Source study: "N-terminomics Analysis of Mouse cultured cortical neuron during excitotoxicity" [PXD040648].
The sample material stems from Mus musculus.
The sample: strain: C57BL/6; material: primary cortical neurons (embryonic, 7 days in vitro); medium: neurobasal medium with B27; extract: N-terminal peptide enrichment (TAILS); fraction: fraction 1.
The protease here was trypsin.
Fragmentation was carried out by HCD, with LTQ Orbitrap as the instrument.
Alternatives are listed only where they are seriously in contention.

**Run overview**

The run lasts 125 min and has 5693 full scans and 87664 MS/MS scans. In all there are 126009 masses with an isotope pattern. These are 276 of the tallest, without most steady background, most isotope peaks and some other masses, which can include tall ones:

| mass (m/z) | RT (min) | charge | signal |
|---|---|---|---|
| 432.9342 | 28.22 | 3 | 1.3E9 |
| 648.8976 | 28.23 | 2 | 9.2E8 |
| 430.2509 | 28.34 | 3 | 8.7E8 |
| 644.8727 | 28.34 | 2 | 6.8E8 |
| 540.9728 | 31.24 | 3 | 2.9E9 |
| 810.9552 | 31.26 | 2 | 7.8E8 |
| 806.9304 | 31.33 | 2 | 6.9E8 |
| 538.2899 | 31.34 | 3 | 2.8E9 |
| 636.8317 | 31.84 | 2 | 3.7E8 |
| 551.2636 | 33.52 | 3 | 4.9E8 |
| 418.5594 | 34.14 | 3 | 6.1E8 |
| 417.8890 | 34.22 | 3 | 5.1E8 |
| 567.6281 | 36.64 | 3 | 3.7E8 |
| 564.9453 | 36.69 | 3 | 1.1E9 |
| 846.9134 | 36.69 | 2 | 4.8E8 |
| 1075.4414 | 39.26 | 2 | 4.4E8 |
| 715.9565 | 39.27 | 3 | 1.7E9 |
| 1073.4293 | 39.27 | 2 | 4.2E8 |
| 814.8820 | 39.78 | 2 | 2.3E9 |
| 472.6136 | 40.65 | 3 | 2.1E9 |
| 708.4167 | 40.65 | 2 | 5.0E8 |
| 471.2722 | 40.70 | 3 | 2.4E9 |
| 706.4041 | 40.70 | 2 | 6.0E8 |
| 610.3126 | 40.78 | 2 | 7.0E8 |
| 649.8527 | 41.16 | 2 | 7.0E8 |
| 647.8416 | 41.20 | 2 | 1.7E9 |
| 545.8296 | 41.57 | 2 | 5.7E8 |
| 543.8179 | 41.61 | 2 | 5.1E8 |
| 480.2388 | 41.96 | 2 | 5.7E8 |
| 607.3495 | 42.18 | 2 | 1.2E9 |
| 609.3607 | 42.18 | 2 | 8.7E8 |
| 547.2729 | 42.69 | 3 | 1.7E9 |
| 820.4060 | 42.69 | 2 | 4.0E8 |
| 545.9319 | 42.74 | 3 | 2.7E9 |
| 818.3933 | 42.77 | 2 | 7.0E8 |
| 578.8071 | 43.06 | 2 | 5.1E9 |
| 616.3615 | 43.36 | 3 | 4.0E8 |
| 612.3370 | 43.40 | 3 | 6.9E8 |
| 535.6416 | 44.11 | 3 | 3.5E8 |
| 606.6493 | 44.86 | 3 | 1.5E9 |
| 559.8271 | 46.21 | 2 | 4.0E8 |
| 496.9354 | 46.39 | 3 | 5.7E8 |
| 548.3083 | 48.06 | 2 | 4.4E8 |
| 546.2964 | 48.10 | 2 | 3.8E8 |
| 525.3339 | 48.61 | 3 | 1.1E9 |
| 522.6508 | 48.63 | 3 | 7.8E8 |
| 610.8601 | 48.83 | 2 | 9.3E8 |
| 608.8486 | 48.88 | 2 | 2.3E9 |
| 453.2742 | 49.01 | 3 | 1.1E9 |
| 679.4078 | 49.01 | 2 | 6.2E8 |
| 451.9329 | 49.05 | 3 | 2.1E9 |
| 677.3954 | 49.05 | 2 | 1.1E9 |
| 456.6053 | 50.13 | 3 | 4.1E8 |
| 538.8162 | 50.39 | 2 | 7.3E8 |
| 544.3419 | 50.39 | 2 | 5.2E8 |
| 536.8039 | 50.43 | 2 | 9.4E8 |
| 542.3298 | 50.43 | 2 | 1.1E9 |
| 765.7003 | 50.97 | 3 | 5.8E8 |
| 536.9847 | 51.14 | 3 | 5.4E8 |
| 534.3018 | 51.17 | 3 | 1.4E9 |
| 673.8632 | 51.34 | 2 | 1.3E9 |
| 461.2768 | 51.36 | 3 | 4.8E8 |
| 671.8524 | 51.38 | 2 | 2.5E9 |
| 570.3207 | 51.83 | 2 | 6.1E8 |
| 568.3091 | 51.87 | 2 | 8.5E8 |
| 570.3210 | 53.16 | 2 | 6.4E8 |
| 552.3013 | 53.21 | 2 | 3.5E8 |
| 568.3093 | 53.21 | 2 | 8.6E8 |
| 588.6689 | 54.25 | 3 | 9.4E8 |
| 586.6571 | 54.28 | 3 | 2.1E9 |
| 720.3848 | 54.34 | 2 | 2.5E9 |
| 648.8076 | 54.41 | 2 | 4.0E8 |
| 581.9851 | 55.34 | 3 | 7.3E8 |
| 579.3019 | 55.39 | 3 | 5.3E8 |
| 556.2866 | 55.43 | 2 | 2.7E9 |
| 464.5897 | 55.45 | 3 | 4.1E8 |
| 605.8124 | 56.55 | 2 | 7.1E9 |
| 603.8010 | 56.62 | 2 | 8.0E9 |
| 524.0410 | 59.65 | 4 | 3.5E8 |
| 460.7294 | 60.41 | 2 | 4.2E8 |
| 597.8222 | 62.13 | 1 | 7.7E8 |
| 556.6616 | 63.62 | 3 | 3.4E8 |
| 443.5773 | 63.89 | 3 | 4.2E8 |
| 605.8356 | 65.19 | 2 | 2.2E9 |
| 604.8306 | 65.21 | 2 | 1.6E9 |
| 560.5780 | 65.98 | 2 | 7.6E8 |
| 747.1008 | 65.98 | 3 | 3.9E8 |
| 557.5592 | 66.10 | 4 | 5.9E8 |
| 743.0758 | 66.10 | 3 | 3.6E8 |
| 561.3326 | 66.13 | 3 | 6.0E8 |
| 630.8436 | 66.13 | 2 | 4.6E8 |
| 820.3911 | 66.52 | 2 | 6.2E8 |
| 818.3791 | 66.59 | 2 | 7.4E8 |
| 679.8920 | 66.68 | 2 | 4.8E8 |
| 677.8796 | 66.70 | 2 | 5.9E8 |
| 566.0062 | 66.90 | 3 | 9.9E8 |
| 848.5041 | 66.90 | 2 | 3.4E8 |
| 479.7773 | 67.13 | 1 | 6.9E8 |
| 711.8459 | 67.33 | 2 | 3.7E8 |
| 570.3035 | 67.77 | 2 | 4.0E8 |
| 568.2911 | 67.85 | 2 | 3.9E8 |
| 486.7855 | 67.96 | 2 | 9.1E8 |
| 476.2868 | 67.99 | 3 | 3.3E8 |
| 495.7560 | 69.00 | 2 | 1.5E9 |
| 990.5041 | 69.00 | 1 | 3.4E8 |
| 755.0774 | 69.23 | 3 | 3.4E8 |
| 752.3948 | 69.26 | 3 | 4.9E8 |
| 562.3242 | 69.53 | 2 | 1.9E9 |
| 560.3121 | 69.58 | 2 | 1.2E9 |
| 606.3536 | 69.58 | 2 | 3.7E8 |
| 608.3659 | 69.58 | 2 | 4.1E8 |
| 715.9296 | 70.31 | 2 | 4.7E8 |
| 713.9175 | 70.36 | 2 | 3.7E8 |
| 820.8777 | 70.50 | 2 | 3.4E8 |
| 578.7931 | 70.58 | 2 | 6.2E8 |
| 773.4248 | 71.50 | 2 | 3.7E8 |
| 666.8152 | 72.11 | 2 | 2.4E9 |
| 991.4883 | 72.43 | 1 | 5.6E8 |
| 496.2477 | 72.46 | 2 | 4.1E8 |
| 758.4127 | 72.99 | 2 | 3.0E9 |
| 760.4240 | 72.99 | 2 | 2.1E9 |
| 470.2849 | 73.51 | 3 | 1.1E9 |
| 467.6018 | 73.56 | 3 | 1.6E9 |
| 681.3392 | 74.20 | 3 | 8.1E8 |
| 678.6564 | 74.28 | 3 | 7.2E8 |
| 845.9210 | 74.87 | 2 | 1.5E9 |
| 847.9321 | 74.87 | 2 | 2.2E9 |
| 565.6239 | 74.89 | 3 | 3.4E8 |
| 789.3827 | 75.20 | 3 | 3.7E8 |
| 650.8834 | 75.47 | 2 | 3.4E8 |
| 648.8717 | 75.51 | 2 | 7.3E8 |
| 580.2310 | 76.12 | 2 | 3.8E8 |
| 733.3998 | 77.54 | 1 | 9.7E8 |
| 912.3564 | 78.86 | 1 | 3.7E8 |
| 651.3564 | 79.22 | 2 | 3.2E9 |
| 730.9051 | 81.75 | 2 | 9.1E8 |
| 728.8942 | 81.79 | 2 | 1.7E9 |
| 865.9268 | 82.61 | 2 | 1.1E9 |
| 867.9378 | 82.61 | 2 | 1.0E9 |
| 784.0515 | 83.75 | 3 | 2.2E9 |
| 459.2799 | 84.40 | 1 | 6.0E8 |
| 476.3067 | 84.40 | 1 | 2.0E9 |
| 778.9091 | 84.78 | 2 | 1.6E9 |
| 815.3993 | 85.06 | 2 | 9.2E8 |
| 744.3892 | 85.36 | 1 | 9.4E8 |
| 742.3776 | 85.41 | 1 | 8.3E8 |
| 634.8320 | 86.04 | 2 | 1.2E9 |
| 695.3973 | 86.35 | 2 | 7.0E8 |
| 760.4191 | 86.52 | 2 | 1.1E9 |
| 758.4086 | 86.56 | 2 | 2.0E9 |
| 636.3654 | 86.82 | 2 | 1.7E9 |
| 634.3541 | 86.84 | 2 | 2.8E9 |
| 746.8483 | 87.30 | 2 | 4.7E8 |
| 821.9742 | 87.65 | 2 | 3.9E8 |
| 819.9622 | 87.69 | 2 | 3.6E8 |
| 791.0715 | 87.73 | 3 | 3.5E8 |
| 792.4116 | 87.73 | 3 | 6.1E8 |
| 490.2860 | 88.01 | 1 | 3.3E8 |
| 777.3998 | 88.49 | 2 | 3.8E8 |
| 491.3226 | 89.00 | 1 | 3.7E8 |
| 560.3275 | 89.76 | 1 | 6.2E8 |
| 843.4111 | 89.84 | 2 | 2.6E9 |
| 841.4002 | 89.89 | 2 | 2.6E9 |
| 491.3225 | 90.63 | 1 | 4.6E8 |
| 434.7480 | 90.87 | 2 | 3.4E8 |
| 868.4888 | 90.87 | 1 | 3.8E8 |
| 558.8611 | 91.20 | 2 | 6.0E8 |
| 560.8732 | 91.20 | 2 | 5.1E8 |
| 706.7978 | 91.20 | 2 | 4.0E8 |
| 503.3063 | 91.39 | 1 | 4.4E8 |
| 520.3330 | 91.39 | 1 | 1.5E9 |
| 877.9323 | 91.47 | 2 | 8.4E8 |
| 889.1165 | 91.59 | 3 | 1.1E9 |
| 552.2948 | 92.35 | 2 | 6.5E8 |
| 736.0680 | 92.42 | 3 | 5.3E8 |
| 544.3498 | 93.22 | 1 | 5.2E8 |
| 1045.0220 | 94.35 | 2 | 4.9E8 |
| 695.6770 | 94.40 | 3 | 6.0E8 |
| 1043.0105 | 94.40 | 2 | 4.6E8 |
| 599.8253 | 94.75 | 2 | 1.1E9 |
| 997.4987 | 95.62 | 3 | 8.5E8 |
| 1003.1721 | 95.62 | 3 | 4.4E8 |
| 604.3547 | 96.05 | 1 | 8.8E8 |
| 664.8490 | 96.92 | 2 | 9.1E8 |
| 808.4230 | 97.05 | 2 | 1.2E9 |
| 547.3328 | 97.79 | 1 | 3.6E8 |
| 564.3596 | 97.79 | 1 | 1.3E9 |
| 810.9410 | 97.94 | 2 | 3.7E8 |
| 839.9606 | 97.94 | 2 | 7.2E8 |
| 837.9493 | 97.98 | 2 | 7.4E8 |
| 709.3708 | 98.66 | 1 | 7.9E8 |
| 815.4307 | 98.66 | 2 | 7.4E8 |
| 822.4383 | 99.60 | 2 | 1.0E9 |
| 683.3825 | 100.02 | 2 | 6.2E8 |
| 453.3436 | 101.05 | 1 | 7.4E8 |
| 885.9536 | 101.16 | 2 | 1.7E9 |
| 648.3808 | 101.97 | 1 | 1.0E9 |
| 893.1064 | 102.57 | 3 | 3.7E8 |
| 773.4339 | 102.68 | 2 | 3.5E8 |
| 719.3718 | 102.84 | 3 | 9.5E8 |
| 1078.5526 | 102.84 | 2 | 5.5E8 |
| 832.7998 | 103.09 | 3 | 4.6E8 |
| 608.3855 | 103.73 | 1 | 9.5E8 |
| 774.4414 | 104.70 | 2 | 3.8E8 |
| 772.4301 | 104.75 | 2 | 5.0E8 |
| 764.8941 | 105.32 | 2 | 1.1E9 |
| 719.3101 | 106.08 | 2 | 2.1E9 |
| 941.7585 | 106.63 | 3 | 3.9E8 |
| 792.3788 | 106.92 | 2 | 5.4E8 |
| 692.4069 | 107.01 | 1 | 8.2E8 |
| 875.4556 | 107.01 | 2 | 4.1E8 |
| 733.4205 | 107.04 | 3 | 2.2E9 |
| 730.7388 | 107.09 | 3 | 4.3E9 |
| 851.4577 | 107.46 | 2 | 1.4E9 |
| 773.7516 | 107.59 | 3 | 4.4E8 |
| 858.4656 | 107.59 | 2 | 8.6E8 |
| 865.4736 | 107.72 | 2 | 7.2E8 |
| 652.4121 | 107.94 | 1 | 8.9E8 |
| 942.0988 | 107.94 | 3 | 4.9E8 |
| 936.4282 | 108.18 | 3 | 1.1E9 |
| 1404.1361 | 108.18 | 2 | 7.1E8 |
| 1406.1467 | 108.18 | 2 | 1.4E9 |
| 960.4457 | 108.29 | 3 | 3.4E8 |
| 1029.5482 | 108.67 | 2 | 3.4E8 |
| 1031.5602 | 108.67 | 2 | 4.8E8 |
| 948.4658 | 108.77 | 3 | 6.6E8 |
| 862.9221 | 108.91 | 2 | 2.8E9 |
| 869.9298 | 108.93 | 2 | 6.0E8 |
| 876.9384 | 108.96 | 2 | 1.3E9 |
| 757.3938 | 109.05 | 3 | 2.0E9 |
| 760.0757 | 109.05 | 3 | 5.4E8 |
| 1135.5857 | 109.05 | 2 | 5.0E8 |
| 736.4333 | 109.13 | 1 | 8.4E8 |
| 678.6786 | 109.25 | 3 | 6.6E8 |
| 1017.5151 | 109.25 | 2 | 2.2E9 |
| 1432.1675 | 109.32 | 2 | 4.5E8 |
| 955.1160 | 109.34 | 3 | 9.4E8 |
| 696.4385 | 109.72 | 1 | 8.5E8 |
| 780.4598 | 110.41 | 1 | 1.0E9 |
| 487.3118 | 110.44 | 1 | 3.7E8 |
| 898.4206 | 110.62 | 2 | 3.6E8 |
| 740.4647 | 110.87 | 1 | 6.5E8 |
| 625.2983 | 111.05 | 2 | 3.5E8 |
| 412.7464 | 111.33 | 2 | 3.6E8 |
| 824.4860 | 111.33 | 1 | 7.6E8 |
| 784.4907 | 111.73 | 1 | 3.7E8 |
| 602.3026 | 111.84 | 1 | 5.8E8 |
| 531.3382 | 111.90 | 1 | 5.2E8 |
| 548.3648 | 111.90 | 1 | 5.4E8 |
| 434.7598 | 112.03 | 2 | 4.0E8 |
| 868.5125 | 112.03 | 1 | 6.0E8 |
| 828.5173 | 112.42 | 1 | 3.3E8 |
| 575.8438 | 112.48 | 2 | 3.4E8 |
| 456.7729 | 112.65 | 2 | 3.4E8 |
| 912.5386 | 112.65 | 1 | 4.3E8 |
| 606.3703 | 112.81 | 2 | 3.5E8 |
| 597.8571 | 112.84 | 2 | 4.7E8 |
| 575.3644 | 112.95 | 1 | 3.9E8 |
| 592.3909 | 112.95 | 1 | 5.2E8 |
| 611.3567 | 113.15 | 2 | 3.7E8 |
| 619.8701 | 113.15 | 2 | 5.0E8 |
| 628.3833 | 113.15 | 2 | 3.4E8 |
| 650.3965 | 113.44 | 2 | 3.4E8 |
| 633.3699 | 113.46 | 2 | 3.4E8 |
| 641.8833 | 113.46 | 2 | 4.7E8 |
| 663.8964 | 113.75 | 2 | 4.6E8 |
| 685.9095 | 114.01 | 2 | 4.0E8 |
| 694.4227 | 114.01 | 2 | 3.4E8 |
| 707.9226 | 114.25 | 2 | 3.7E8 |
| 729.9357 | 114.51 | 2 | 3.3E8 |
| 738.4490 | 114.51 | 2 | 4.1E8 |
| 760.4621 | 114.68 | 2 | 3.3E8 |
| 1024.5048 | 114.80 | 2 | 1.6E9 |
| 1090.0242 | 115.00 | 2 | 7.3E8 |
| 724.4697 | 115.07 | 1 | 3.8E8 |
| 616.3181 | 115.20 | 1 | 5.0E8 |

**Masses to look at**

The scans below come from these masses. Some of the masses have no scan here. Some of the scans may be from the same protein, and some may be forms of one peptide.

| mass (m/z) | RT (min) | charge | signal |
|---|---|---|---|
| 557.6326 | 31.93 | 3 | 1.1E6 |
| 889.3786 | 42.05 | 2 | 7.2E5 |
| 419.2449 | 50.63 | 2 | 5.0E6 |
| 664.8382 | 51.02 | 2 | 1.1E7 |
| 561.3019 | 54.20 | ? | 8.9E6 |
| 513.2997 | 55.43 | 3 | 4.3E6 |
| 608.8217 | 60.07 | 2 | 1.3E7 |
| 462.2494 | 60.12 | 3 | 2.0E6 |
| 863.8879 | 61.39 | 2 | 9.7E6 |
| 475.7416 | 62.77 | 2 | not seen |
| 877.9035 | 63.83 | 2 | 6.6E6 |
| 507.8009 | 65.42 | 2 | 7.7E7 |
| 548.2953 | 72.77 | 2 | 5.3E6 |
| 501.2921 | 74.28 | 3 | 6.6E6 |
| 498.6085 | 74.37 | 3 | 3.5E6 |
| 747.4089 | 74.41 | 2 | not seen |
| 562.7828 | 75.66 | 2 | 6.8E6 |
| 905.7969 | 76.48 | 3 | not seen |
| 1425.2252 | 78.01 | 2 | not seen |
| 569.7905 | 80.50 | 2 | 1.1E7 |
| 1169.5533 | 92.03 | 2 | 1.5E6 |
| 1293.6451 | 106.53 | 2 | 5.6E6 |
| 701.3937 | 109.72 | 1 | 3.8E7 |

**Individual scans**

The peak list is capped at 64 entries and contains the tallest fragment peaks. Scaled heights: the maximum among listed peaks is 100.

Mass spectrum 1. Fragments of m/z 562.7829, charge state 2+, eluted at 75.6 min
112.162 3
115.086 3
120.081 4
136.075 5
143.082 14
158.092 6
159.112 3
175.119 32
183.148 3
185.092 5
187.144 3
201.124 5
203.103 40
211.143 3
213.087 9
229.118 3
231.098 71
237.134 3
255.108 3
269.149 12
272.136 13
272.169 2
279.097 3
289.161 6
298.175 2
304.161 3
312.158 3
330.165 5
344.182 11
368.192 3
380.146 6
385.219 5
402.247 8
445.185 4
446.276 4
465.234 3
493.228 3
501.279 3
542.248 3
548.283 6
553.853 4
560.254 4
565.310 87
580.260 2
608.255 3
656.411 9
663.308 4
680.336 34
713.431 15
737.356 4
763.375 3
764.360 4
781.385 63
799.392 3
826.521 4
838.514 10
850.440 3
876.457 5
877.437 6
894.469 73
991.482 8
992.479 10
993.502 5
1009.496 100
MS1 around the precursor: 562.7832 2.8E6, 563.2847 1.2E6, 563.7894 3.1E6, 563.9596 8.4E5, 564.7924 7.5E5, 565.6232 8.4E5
Annotated peaks: no ion series assigned
Hits: unidentified

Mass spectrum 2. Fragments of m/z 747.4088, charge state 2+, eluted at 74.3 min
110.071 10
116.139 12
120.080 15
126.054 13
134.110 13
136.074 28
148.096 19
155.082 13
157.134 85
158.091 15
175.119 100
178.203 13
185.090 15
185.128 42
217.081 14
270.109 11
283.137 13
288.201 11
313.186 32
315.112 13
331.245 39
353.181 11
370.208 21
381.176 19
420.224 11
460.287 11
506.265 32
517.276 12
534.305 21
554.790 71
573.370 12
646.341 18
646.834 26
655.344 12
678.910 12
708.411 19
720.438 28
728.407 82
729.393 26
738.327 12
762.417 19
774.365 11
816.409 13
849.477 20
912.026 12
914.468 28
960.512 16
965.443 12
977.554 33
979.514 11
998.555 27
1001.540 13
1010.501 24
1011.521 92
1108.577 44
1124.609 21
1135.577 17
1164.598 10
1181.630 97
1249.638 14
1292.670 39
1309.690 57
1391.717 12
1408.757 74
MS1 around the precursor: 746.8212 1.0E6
Annotated peaks: 175.119 (y1 +R), 331.245 (y2 +K[Dimethyl]), 460.287 (y3 +E), 573.370 (y4 +L), 720.438 (y5 +F), 849.477 (y6 +E), 1124.609 (y8 +FQ), 1181.630 (y9 +G), 1309.690 (y10 +Q), 655.344 (y10++), 1408.757 (y11 +V), 185.128 (b2 +[Dimethyl]-GV), 313.186 (b3 +Q), 370.208 (b4 +G), 517.276 (b5 +F), 158.091 (y1-NH3), 960.512 (y7-NH3), 1164.598 (y9-NH3), 1292.670 (y10-NH3), 646.341 (y10-H2O++), 646.834 (y10-NH3++), 1391.717 (y11-NH3), 353.181 (b4-NH3), 157.134 (a2), 120.080 (imm(F))
Hits:
1. [Dimethyl]-GVQGFQEFLEK[Dimethyl]R | 90%

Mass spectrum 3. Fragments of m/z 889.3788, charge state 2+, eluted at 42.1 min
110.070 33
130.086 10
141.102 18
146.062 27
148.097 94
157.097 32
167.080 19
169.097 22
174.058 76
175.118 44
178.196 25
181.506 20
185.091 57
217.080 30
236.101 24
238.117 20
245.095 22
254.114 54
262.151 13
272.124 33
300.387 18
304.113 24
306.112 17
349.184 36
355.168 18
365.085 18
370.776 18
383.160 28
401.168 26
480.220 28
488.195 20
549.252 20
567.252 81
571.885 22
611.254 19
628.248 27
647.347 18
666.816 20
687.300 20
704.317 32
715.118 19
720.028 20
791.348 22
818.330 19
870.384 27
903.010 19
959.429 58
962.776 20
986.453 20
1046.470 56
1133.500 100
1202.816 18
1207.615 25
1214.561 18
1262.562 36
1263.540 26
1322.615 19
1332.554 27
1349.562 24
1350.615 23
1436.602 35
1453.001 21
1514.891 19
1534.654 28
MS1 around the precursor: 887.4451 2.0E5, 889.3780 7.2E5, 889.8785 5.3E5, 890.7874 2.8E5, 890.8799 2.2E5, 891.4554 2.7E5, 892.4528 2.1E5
Annotated peaks: 175.118 (y1 +R), 262.151 (y2 +S), 349.184 (y3 +S), 480.220 (y4 +M), 567.252 (y5 +S), 704.317 (y6 +H), 791.348 (y7 +S), 959.429 (y9 +AP), 1046.470 (y10 +S), 1133.500 (y11 +S), 1262.562 (y12 +E), 1349.562 (y13 +S), 1436.602 (y14 +S), 174.058 (b1 +[Acetyl]-M), 245.095 (b2 +A), 549.252 (y5-H2O), 687.300 (y6-NH3), 870.384 (y8-H2O), 1332.554 (y13-NH3), 146.062 (a1), 141.102 (int(AP-CO)), 157.097 (int(PS-CO)), 167.080 (int(PS-H2O)), 169.097 (int(AP)), 185.091 (int(PS)), 217.080 (int(SE)), 254.114 (int(PSS-H2O)), 272.124 (int(PSS)), 304.113 (int(SSE)), 306.112 (int(SMS)), 401.168 (int(PSSE)), 488.195 (int(PSSES)), 110.070 (imm(H))
Hits:
1. [Acetyl]-MAPSSESSAPSHSMSSR | 99%

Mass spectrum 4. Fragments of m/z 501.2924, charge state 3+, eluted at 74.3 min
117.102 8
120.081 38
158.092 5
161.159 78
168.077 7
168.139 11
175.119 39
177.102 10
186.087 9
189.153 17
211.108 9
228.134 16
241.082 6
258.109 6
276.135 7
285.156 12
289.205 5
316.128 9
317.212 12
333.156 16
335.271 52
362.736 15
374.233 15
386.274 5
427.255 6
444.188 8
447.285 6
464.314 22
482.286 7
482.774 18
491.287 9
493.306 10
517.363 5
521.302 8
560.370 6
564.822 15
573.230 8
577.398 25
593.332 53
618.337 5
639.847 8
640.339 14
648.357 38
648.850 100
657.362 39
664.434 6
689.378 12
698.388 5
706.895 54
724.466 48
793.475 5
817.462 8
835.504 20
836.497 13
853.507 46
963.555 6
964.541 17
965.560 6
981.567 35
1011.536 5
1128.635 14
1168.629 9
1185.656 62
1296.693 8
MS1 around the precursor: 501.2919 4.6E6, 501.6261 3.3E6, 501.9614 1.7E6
Annotated peaks: 175.119 (y1 +R), 335.271 (y2 +K[Dimethyl:2H(4)]), 168.139 (y2++), 464.314 (y3 +E), 577.398 (y4 +L), 289.205 (y4++), 724.466 (y5 +F), 362.736 (y5++), 853.507 (y6 +E), 427.255 (y6++), 981.567 (y7 +Q), 491.287 (y7++), 1128.635 (y8 +F), 564.822 (y8++), 1185.656 (y9 +G), 593.332 (y9++), 657.362 (y10++ +Q), 706.895 (y11++ +V), 189.153 (b2 +[Dimethyl:2H(4)]-GV), 317.212 (b3 +Q), 374.233 (b4 +G), 521.302 (b5 +F), 158.092 (y1-NH3), 447.285 (y3-NH3), 560.370 (y4-NH3), 835.504 (y6-H2O), 963.555 (y7-H2O), 964.541 (y7-NH3), 482.286 (y7-H2O++), 482.774 (y7-NH3++), 1168.629 (y9-NH3), 1296.693 (y10-NH3), 648.357 (y10-H2O++), 648.850 (y10-NH3++), 698.388 (y11-NH3++), 161.159 (a2), 493.306 (a5), 186.087 (int(QG)), 228.134 (int(VQ)), 258.109 (int(QE)), 276.135 (int(FQ)), 285.156 (int(VQG)), 333.156 (int(QGF)), 120.081 (imm(F))
Hits:
1. [Dimethyl:2H(4)]-GVQGFQEFLEK[Dimethyl:2H(4)]R | 90%

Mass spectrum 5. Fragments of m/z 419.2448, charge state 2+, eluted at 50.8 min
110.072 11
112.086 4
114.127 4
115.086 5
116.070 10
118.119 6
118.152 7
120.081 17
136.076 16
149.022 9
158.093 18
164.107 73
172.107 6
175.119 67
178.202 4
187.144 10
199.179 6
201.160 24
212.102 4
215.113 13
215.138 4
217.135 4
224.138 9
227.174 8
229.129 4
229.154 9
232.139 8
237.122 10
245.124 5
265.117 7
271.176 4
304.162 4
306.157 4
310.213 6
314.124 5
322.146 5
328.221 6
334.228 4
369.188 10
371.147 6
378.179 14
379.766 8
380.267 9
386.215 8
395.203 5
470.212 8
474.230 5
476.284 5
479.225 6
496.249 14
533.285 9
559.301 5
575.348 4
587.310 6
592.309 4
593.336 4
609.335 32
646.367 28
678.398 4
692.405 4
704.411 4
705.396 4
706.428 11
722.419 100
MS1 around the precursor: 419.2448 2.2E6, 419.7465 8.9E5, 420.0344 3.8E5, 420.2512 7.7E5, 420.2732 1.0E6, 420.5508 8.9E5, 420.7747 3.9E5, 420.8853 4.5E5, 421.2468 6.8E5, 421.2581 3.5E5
Annotated peaks: 175.119 (y1 +R), 232.139 (y2 +G), 395.203 (y3 +Y), 496.249 (y4 +T), 609.335 (y5 +L), 722.419 (y6 +L), 116.070 (b1 +[Dimethyl]-S), 229.154 (b2 +L), 158.093 (y1-NH3), 215.113 (y2-NH3), 378.179 (y3-NH3), 479.225 (y4-NH3), 592.309 (y5-NH3), 704.411 (y6-H2O), 705.396 (y6-NH3), 201.160 (a2), 187.144 (int(LT-CO)), 199.179 (int(LL-CO)), 215.138 (int(LT)), 227.174 (int(LL)), 237.122 (int(TY-CO)), 265.117 (int(TY)), 310.213 (int(LLT-H2O)), 328.221 (int(LLT)), 112.086 (imm(R-NH3)), 136.076 (imm(Y))
Hits:
1. [Dimethyl]-SLLTYGR | 90%

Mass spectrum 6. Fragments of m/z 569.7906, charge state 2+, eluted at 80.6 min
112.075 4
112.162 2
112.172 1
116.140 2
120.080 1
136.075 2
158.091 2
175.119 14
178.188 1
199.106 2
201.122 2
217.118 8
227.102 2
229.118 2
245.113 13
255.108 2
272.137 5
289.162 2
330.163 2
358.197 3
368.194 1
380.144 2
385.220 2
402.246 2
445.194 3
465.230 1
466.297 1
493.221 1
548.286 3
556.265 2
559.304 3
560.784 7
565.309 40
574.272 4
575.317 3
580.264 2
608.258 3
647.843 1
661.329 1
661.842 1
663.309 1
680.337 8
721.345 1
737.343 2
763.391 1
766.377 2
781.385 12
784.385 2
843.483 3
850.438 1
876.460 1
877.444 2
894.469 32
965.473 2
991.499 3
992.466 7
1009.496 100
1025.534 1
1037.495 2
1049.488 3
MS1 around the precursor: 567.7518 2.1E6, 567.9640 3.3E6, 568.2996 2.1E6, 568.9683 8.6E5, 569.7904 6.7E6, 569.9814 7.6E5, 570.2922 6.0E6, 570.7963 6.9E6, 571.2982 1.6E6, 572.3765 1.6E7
Annotated peaks: 175.119 (y1 +R), 289.162 (y2 +N), 402.246 (y3 +L), 565.309 (y4 +Y), 680.337 (y5 +D), 781.385 (y6 +T), 894.469 (y7 +L), 1009.496 (y8 +D), 245.113 (b2 +[Dimethyl]-TD), 358.197 (b3 +L), 574.272 (b5 +TD), 158.091 (y1-NH3), 272.137 (y2-NH3), 385.220 (y3-NH3), 548.286 (y4-NH3), 663.309 (y5-NH3), 876.460 (y7-H2O), 877.444 (y7-NH3), 992.466 (y8-NH3), 227.102 (b2-H2O), 556.265 (b5-H2O), 217.118 (a2), 560.784 (precursor-H2O++), 201.122 (int(DL-CO)), 229.118 (int(DL)), 380.144 (int(TDY)), 445.194 (int(DLTD)), 136.075 (imm(Y))
Hits:
1. [Dimethyl]-TDLTDYLNR | 90%

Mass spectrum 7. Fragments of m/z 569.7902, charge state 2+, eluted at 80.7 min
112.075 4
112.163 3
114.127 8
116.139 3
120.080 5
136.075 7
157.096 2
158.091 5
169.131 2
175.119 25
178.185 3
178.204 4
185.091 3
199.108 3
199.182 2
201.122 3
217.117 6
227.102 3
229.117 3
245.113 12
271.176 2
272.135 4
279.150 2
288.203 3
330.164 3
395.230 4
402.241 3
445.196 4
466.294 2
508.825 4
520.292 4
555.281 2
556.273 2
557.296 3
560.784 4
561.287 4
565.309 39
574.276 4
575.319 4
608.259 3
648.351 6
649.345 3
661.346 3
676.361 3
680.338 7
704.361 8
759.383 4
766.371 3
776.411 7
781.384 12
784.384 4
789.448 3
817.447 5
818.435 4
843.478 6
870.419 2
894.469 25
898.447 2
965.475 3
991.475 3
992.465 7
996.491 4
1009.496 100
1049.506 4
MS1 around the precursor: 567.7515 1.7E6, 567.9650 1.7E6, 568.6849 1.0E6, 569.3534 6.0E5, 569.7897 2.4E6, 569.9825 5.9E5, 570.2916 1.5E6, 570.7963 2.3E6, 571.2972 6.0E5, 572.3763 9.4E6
The same precursor as scan 6 and at about the same time. Recurring here: that scan's b2, b5, y1, y4, y5, y6, y7 and y8.
Annotated peaks: 175.119 (y1 +R), 565.309 (y4 +YLN), 680.338 (y5 +D), 781.384 (y6 +T), 894.469 (y7 +L), 1009.496 (y8 +D), 245.113 (b2 +[Dimethyl]-TD), 574.276 (b5 +LTD), 158.091 (y1-NH3), 272.135 (y2-NH3), 992.465 (y8-NH3), 227.102 (b2-H2O), 217.117 (a2), 560.784 (precursor-H2O++), 201.122 (int(DL-CO)), 229.117 (int(DL)), 330.164 (int(DLT)), 445.196 (int(DLTD)), 136.075 (imm(Y)), 561.287 (precursor-H2O++ M+1)
Hits:
1. [Dimethyl]-TDLTDYLNR | 90%

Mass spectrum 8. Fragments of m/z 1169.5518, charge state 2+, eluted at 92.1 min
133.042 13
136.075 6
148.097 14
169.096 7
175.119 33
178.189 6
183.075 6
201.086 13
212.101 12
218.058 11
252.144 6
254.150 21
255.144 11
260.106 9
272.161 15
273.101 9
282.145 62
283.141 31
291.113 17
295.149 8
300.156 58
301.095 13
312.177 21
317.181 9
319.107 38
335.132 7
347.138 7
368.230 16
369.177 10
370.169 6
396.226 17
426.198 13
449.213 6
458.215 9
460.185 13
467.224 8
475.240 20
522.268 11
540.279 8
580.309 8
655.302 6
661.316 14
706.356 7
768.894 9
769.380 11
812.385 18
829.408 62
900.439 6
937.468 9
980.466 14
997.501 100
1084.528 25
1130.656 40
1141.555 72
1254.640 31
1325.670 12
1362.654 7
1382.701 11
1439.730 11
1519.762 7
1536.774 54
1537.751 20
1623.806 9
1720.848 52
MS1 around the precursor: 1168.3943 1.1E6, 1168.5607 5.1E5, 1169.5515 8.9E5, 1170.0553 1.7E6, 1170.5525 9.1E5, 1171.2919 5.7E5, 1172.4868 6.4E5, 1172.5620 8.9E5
Annotated peaks: 175.119 (y1 +R), 312.177 (y2 +H), 475.240 (y3 +Y), 661.316 (y4 +W), 829.408 (y6 +PA), 900.439 (y7 +A), 997.501 (y8 +P), 1084.528 (y9 +S), 1141.555 (y10 +G), 1254.640 (y11 +L), 1325.670 (y12 +A), 1382.701 (y13 +G), 1439.730 (y14 +G), 1536.774 (y15 +P), 768.894 (y15++), 1623.806 (y16 +S), 1720.848 (y17 +P), 201.086 (b2 +[Acetyl]-AS), 300.156 (b3 +V), 460.185 (b4 +C[Carbamidomethyl]), 295.149 (y2-NH3), 458.215 (y3-NH3), 812.385 (y6-NH3), 980.466 (y8-NH3), 1519.762 (y15-NH3), 183.075 (b2-H2O), 282.145 (b3-H2O), 272.161 (a3), 169.096 (int(PA)), 212.101 (int(PGG)), 218.058 (int(C[Carbamidomethyl]G)), 260.106 (int(VC[Carbamidomethyl])), 283.141 (int(PGGA)), 301.095 (int(C[Carbamidomethyl]GT-H2O)), 319.107 (int(C[Carbamidomethyl]GT)), 347.138 (int(SVC[Carbamidomethyl])), 396.226 (int(PGGAL)), 467.224 (int(PSPGGA)), 655.302 (int(PAWYH)), 133.042 (imm(C(cam))), 136.075 (imm(Y))
Hits:
1. [Acetyl]-ASVC[Carbamidomethyl]GTPSPGGALGSPAPAWYHR | 99%

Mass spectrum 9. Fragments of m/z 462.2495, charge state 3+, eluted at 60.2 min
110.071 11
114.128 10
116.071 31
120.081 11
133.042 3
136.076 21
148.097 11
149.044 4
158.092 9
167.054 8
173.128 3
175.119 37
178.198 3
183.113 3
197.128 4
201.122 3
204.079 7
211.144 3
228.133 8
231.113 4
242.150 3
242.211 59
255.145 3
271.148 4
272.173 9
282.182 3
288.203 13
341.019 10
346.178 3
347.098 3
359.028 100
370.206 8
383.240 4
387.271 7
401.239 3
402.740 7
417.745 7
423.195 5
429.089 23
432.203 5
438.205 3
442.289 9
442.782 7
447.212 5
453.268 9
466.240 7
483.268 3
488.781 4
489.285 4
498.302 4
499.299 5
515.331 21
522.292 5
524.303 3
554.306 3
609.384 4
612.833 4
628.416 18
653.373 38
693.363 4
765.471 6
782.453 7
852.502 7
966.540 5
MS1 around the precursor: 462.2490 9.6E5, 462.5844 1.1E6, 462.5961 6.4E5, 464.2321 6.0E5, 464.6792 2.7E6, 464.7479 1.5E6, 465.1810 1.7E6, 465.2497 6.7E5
Annotated peaks: 175.119 (y1 +R), 387.271 (y3 +LV), 515.331 (y4 +Q), 628.416 (y5 +I), 765.471 (y6 +H), 383.240 (y6++), 852.502 (y7 +S), 966.540 (y8 +N), 158.092 (y1-NH3), 498.302 (y4-NH3), 417.745 (y7-H2O++), 612.833 (y10-NH3++), 116.071 (a1), 466.240 (int(SHIQ)), 110.071 (imm(H)), 120.081 (imm(F))
Hits:
1. [Dimethyl]-DQFNSHIQLVR | 90%

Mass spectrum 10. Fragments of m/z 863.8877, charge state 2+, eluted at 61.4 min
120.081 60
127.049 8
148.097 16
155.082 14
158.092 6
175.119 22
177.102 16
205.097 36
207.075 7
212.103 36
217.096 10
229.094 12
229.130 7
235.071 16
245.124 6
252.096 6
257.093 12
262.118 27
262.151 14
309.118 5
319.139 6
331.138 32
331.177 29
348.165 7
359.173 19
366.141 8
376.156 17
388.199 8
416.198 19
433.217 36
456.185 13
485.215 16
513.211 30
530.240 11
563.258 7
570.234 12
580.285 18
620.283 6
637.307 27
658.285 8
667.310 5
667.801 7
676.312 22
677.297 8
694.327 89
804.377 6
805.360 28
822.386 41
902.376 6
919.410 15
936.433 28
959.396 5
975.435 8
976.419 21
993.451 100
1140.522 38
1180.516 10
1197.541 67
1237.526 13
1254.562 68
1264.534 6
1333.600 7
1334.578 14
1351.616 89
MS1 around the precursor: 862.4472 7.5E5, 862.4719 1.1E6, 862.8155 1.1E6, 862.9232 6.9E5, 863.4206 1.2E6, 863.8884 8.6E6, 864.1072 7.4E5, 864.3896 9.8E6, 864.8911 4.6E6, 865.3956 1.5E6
Annotated peaks: 175.119 (y1 +R), 262.151 (y2 +S), 433.217 (y4 +GN), 580.285 (y5 +F), 637.307 (y6 +G), 694.327 (y7 +G), 822.386 (y8 +Q), 936.433 (y9 +N), 993.451 (y10 +G), 1140.522 (y11 +F), 1197.541 (y12 +G), 1254.562 (y13 +G), 1351.616 (y14 +P), 676.312 (y14++), 205.097 (b2 +FG), 262.118 (b3 +G), 530.240 (b6 +NPG), 158.092 (y1-NH3), 245.124 (y2-NH3), 563.258 (y5-NH3), 620.283 (y6-NH3), 677.297 (y7-NH3), 804.377 (y8-H2O), 805.360 (y8-NH3), 919.410 (y9-NH3), 975.435 (y10-H2O), 976.419 (y10-NH3), 1180.516 (y12-NH3), 1237.526 (y13-NH3), 1333.600 (y14-H2O), 667.310 (y14-H2O++), 667.801 (y14-NH3++), 456.185 (b5-NH3), 513.211 (b6-NH3), 570.234 (b7-NH3), 177.102 (a2), 155.082 (int(PG)), 212.103 (int(NP)), 229.094 (int(GGN)), 319.139 (int(FGN)), 359.173 (int(PGGF)), 120.081 (imm(F))
Hits:
1. FGGNPGGFGNQGGFGNSR | 99%

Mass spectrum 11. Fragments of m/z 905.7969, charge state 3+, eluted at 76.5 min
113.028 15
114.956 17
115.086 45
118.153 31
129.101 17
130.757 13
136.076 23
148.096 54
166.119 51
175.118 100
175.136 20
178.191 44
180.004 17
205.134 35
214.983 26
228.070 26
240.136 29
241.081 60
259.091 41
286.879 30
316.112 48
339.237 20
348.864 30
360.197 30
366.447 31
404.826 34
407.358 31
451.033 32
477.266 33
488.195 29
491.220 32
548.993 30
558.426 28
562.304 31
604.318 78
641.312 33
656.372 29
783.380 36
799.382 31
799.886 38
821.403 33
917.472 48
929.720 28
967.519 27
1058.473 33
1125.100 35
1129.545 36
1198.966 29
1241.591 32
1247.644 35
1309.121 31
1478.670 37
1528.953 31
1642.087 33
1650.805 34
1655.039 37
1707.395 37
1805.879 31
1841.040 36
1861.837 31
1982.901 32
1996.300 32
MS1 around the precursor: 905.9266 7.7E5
Annotated peaks: no ion series assigned
Hits: none found

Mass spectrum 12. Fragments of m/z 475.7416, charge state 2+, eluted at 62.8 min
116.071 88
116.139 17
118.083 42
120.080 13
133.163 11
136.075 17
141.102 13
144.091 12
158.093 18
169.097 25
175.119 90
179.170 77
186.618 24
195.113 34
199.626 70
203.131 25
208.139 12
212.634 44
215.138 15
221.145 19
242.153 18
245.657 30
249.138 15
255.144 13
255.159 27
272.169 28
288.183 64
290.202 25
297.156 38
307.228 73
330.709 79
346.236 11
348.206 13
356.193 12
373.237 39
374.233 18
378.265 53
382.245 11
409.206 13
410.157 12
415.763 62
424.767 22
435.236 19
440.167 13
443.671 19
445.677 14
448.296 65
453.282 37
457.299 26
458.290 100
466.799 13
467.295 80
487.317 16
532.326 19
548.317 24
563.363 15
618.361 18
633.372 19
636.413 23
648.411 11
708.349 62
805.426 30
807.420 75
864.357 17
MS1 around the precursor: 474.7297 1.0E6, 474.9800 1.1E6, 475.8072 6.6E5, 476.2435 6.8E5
Annotated peaks: 175.119 (y1 +R), 272.169 (y2 +P), 435.236 (y3 +Y), 548.317 (y4 +L), 708.349 (y5 +C[Carbamidomethyl]), 807.420 (y6 +V), 158.093 (y1-NH3), 255.144 (y2-NH3), 116.071 (a1), 215.138 (a2), 136.075 (imm(Y))
Hits:
1. [Dimethyl]-DVC[Carbamidomethyl]LYPR | 90%

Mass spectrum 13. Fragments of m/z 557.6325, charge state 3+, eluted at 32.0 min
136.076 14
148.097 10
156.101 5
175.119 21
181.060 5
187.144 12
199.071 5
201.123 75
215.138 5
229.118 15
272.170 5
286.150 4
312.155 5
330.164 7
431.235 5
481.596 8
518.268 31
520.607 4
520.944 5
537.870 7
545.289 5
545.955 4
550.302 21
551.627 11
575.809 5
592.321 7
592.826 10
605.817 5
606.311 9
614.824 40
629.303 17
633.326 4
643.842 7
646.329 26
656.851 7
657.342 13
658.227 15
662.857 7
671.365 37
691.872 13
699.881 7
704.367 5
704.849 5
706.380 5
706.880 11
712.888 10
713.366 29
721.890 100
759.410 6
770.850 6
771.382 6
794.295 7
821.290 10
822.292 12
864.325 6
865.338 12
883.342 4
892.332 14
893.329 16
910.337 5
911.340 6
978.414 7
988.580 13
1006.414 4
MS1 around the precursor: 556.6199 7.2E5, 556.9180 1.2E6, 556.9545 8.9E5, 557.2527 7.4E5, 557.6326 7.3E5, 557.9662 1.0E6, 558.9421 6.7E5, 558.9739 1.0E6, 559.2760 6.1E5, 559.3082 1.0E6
Annotated peaks: 175.119 (y1 +R), 272.170 (y2 +P), 550.302 (y9++), 614.824 (y10++ +E), 671.365 (y11++ +L), 721.890 (y12++ +T), 481.596 (y12+++), 229.118 (b2 +DI), 330.164 (b3 +T), 629.303 (b11++), 605.817 (y10-H2O++), 606.311 (y10-NH3++), 662.857 (y11-NH3++), 712.888 (y12-H2O++), 312.155 (b3-H2O), 201.123 (a2), 551.627 (precursor-H2O+++), 187.144 (int(IT-CO)), 215.138 (int(IT))
Hits:
1. DITLEASRE[Methyl]NNK[Methyl]PR | 60%
2. DITLEASR[Methyl]ENNK[Methyl]PR | 20%
The peaks do not settle the modification site.

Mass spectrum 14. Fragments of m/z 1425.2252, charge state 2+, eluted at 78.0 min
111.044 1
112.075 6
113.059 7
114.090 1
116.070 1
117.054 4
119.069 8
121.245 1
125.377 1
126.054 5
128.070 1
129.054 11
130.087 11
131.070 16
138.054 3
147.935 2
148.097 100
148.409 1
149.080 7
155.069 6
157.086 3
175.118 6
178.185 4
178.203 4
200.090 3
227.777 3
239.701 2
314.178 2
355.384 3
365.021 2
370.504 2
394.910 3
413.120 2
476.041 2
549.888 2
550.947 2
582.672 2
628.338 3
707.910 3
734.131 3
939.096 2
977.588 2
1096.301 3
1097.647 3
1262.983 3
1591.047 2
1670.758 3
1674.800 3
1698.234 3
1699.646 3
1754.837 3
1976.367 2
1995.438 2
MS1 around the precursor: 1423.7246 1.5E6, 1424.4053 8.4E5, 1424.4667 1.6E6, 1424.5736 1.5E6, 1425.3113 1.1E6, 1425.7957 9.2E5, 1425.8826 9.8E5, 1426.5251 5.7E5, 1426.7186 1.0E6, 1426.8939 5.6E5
Annotated peaks: no ion series assigned
Hits: no peptide assigned

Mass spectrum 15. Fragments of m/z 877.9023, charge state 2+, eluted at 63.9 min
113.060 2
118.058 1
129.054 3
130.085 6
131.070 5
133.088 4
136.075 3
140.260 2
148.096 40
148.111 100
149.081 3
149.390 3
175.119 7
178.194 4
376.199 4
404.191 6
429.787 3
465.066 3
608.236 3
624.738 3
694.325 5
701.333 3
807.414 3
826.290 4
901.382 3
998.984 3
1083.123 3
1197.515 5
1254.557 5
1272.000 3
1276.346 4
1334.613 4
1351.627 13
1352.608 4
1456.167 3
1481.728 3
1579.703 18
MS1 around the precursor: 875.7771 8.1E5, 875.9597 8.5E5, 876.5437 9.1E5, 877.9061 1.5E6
Annotated peaks: 175.119 (y1 +R), 376.199 (y3 +NS), 694.325 (y7), 1254.557 (y13), 1351.627 (y14 +P), 1579.703 (y17 +GGN), 404.191 (b4), 148.111 (a1)
Hits:
1. [Dimethyl]-FGGNPGGFGNQGGFGNSR | 40%

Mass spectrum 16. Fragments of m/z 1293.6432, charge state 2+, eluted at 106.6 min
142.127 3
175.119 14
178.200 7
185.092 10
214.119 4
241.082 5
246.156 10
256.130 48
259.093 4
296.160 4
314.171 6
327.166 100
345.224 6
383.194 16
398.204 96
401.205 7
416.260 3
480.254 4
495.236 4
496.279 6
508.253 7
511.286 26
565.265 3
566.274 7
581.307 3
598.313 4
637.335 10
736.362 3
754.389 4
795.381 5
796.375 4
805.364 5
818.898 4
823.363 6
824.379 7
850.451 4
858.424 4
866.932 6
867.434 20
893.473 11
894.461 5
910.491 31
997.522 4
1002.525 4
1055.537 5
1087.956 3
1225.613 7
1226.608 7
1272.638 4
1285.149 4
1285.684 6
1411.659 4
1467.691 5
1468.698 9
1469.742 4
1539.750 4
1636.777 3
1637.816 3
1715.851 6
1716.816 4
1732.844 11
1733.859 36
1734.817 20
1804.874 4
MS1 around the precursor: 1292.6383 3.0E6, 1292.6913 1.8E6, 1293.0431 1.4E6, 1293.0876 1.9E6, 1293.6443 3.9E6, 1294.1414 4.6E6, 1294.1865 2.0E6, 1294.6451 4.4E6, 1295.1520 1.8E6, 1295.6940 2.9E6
Annotated peaks: 175.119 (y1 +R), 246.156 (y2 +A), 345.224 (y3 +V), 416.260 (y4 +A), 910.491 (y9), 997.522 (y10 +S), 1225.613 (y14), 1467.691 (y18), 1732.844 (y21 +PPA), 866.932 (y21++), 185.092 (b2 +[Acetyl]-AA), 256.130 (b3 +A), 327.166 (b4 +A), 398.204 (b5 +A), 511.286 (b6 +L), 598.313 (b7 +S), 893.473 (y9-NH3), 858.424 (y21-NH3++), 637.335 (b8-H2O), 1272.638 (b17-H2O), 214.119 (int(AAA)), 495.236 (int(PPGGW)), 566.274 (int(PPGGWA)), 1226.608 (y14 M+1), 1468.698 (y18 M+1)
Hits:
1. [Acetyl]-AAAAALSGAGAPPAGGGAGGGGSPPGGWAVAR | 90%

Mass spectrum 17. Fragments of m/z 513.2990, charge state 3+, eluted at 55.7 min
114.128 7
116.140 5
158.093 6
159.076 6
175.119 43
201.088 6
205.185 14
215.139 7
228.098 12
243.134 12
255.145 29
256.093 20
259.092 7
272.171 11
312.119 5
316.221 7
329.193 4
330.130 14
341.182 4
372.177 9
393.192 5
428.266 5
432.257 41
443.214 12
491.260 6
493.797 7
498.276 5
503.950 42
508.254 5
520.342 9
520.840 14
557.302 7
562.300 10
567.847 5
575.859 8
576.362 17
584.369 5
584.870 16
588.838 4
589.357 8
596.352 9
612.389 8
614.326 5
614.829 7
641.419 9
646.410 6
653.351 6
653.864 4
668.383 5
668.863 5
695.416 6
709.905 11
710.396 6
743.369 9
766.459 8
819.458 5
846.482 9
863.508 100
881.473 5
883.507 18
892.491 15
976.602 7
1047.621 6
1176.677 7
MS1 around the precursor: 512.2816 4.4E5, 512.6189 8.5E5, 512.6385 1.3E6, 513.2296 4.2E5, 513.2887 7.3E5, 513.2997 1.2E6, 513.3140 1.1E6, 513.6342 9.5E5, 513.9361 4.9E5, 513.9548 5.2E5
Annotated peaks: 175.119 (y1 +R), 596.352 (y4 +C[Carbamidomethyl]K[Dimethyl:2H(4)]T), 695.416 (y5 +V), 766.459 (y6 +A), 863.508 (y7 +P), 432.257 (y7++), 976.602 (y8 +I), 1047.621 (y9 +A), 1176.677 (y10 +E), 588.838 (y10++), 653.351 (y11++ +E), 709.905 (y12++ +I), 491.260 (b4), 562.300 (b5 +A), 158.093 (y1-NH3), 846.482 (y7-NH3), 205.185 (a2), 312.119 (int(EEA-H2O)), 330.130 (int(EEA)), 372.177 (int(IEE)), 443.214 (int(IEEA))
Hits:
1. [Dimethyl:2H(4)]-SIEEAIPAVC[Carbamidomethyl]K[Dimethyl:2H(4)]TR | 90%

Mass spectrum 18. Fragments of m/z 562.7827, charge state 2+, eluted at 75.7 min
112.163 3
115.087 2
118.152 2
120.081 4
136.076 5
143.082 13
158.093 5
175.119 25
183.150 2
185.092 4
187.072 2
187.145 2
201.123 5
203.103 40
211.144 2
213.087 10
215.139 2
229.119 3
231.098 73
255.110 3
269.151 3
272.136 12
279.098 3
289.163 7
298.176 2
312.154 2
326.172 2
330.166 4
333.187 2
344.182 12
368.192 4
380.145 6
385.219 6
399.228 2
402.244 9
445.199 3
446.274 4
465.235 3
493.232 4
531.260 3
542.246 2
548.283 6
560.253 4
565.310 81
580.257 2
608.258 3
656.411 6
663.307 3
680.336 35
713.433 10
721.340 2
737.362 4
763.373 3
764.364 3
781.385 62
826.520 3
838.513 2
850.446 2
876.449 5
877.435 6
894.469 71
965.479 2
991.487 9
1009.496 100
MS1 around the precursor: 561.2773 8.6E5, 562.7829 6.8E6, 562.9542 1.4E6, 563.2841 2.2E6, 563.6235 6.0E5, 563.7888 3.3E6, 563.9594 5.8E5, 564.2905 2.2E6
Annotated peaks: no ion series assigned
Hits: no confident match

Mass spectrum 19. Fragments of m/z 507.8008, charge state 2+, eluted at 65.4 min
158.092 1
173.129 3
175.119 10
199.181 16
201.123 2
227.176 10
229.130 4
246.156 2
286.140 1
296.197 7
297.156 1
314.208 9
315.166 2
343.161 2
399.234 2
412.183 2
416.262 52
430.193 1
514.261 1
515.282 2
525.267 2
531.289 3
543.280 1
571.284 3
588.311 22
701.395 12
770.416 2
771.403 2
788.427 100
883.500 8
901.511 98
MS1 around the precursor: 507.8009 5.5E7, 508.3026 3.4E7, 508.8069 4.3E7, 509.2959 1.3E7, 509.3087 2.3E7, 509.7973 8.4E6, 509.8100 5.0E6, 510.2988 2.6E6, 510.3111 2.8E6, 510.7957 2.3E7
Annotated peaks: 416.262 (y3 +RQL), 531.289 (y4 +D), 588.311 (y5 +G), 701.395 (y6 +L), 788.427 (y7 +S), 901.511 (y8 +L), 227.176 (b2 +LL), 314.208 (b3 +S), 883.500 (b8), 399.234 (y3-NH3), 514.261 (y4-NH3), 571.284 (y5-NH3), 770.416 (y7-H2O), 771.403 (y7-NH3), 296.197 (b3-H2O), 199.181 (a2), 173.129 (int(LS-CO)), 201.123 (int(LS)), 286.140 (int(LGD))
Hits:
1. LLSLGDRQL | 99%

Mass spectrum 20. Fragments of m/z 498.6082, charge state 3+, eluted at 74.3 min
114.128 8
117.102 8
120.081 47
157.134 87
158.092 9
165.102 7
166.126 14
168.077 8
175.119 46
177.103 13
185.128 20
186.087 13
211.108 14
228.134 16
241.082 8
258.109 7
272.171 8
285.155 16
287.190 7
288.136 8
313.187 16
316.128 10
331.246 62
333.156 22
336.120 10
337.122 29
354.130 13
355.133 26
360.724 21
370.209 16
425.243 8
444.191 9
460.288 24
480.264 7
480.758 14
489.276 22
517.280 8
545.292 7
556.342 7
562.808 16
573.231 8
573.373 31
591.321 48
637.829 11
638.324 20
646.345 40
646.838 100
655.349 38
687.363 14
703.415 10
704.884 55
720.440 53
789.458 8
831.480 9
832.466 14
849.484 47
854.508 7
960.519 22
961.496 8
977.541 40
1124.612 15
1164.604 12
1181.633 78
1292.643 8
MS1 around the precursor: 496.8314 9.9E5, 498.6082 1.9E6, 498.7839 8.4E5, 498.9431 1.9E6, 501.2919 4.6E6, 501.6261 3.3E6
Same neutral mass as scan 2, at another charge and at about the same time. Shared peaks include scan 2's y2, y3, y4, y5, y6, y8, y9 and y10++.
Annotated peaks: 175.119 (y1 +R), 331.246 (y2 +K[Dimethyl]), 166.126 (y2++), 460.288 (y3 +E), 573.373 (y4 +L), 287.190 (y4++), 720.440 (y5 +F), 360.724 (y5++), 849.484 (y6 +E), 425.243 (y6++), 977.541 (y7 +Q), 489.276 (y7++), 1124.612 (y8 +F), 562.808 (y8++), 1181.633 (y9 +G), 591.321 (y9++), 655.349 (y10++ +Q), 704.884 (y11++ +V), 185.128 (b2 +[Dimethyl]-GV), 313.187 (b3 +Q), 370.209 (b4 +G), 517.280 (b5 +F), 158.092 (y1-NH3), 556.342 (y4-NH3), 703.415 (y5-NH3), 831.480 (y6-H2O), 960.519 (y7-NH3), 480.264 (y7-H2O++), 480.758 (y7-NH3++), 1164.604 (y9-NH3), 646.345 (y10-H2O++), 646.838 (y10-NH3++), 157.134 (a2), 186.087 (int(QG)), 228.134 (int(VQ)), 258.109 (int(QE)), 285.155 (int(VQG)), 333.156 (int(QGF)), 120.081 (imm(F))
Hits:
1. [Dimethyl]-GVQGFQEFLEK[Dimethyl]R | 90%

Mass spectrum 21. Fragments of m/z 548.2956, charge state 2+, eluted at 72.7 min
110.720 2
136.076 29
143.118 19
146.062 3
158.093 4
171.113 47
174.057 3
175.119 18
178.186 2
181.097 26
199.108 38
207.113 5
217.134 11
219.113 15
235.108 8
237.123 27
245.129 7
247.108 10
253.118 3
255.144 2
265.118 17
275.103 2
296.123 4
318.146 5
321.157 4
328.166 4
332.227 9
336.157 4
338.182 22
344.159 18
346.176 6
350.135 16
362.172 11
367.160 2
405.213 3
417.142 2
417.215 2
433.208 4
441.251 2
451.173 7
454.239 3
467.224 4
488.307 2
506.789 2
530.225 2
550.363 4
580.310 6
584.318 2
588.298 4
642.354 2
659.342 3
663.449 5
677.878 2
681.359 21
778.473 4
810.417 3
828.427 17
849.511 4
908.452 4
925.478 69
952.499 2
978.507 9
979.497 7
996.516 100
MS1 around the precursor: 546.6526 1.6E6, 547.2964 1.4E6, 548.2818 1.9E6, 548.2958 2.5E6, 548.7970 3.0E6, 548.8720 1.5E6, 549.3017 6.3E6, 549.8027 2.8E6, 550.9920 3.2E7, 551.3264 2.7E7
Annotated peaks: 175.119 (y1 +R), 338.182 (y2 +Y), 467.224 (y3 +E), 580.310 (y4 +L), 681.359 (y5 +T), 828.427 (y6 +F), 925.478 (y7 +P), 996.516 (y8 +A), 171.113 (b2 +[Dimethyl]-AA), 158.093 (y1-NH3), 321.157 (y2-NH3), 810.417 (y6-H2O), 908.452 (y7-NH3), 454.239 (y7-H2O++), 978.507 (y8-H2O), 979.497 (y8-NH3), 143.118 (a2), 217.134 (int(PF-CO)), 245.129 (int(PF)), 328.166 (int(PFT-H2O)), 346.176 (int(PFT)), 417.215 (int(APFT)), 136.076 (imm(Y))
Hits:
1. [Dimethyl]-AAPFTLEYR | 90%

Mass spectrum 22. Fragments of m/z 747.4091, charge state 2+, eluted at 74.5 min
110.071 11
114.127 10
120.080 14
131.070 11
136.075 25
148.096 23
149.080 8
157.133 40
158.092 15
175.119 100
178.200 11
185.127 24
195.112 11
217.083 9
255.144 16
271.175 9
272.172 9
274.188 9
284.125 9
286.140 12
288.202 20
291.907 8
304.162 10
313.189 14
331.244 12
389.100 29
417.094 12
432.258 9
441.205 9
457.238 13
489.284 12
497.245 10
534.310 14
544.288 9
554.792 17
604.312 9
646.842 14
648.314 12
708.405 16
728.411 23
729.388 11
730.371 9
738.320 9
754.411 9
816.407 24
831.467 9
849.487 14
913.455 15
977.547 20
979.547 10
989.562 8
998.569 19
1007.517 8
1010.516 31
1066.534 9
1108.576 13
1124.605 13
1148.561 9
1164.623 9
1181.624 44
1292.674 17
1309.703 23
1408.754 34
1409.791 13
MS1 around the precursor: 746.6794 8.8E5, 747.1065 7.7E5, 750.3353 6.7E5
Same precursor as scan 2 and at about the same time. Shared peaks include that scan's b3, y1, y2, y6, y8, y9, y10 and y11.
Annotated peaks: 175.119 (y1 +R), 331.244 (y2 +K[Dimethyl]), 849.487 (y6), 977.547 (y7 +Q), 489.284 (y7++), 1124.605 (y8 +F), 1181.624 (y9 +G), 1309.703 (y10 +Q), 1408.754 (y11 +V), 185.127 (b2 +[Dimethyl]-GV), 313.189 (b3 +Q), 158.092 (y1-NH3), 831.467 (y6-H2O), 1164.623 (y9-NH3), 1292.674 (y10-NH3), 646.842 (y10-NH3++), 157.133 (a2), 120.080 (imm(F))
Hits:
1. [Dimethyl]-GVQGFQEFLEK[Dimethyl]R | 90%

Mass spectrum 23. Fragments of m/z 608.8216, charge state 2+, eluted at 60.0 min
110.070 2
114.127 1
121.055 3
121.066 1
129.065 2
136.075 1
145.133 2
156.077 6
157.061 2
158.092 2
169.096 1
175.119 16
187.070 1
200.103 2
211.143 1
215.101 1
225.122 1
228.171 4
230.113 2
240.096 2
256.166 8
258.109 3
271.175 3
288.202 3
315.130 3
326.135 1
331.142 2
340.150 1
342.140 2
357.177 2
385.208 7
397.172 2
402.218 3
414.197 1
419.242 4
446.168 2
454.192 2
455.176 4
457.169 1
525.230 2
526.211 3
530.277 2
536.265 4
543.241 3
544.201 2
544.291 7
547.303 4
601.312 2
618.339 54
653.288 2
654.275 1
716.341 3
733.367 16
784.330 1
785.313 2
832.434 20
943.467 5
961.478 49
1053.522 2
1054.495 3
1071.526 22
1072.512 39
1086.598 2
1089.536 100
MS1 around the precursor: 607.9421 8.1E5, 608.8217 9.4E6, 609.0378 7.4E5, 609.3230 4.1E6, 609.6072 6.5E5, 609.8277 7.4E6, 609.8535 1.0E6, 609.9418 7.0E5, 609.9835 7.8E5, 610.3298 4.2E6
Annotated peaks: no ion series assigned
Hits: unknown

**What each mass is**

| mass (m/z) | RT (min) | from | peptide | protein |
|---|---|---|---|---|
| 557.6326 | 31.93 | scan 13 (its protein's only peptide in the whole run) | DITLEASRE[Methyl]NNK[Methyl]PR (uncertain) | Ppp2r2a, if the peptide is right (rests on one peptide) |
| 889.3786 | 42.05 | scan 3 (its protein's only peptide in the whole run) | [Acetyl]-MAPSSESSAPSHSMSSR | Dlgap4 (or a close relative) (rests on one peptide) |
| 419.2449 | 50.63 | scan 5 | [Dimethyl]-SLLTYGR | Uqcrc1 |
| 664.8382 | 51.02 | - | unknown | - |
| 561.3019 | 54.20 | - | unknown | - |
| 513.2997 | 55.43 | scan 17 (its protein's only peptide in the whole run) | [Dimethyl:2H(4)]-SIEEAIPAVC[Carbamidomethyl]K[Dimethyl:2H(4)]TR | Pdgfa (rests on one peptide) |
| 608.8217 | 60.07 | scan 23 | unknown | - |
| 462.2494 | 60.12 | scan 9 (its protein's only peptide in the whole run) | [Dimethyl]-DQFNSHIQLVR | Rnf214 (rests on one peptide) |
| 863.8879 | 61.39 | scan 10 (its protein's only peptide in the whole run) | FGGNPGGFGNQGGFGNSR | Tardbp (rests on one peptide) |
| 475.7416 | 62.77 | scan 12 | [Dimethyl]-DVC[Carbamidomethyl]LYPR | Nars1 |
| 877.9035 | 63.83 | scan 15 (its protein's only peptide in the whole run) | [Dimethyl]-FGGNPGGFGNQGGFGNSR (only a guess) | Tardbp, if the peptide is right (rests on one peptide) |
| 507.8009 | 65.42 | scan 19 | LLSLGDRQL | Inppl1 |
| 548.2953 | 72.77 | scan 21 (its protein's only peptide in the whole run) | [Dimethyl]-AAPFTLEYR | Ppa1 (rests on one peptide) |
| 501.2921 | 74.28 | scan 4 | [Dimethyl:2H(4)]-GVQGFQEFLEK[Dimethyl:2H(4)]R | Fam120c |
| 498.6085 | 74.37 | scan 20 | [Dimethyl]-GVQGFQEFLEK[Dimethyl]R | Fam120c |
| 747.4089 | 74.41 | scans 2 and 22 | [Dimethyl]-GVQGFQEFLEK[Dimethyl]R | Fam120c |
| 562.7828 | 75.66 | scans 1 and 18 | unknown | - |
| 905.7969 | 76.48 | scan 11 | unknown | - |
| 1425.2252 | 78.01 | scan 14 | unknown | - |
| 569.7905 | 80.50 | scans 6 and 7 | [Dimethyl]-TDLTDYLNR | Uqcrc1 |
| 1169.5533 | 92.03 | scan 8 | [Acetyl]-ASVC[Carbamidomethyl]GTPSPGGALGSPAPAWYHR | Inppl1 |
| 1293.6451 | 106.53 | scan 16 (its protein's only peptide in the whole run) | [Acetyl]-AAAAALSGAGAPPAGGGAGGGGSPPGGWAVAR | Foxk2 (rests on one peptide) |
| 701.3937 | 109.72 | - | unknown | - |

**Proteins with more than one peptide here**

- Scans 5, 6 and 7: 2 peptides of Cytochrome b-c1 complex subunit 1, mitochondrial (Uqcrc1, Q9CZ13). These scans cover residues 214-222 and 416-422 of its 480 residues.
- Scans 8 and 19: 2 peptides of Phosphatidylinositol 3,4,5-trisphosphate 5-phosphatase 2 (Inppl1, Q6P549). These scans cover residues 2-24 and 583-591 of its 1257 residues.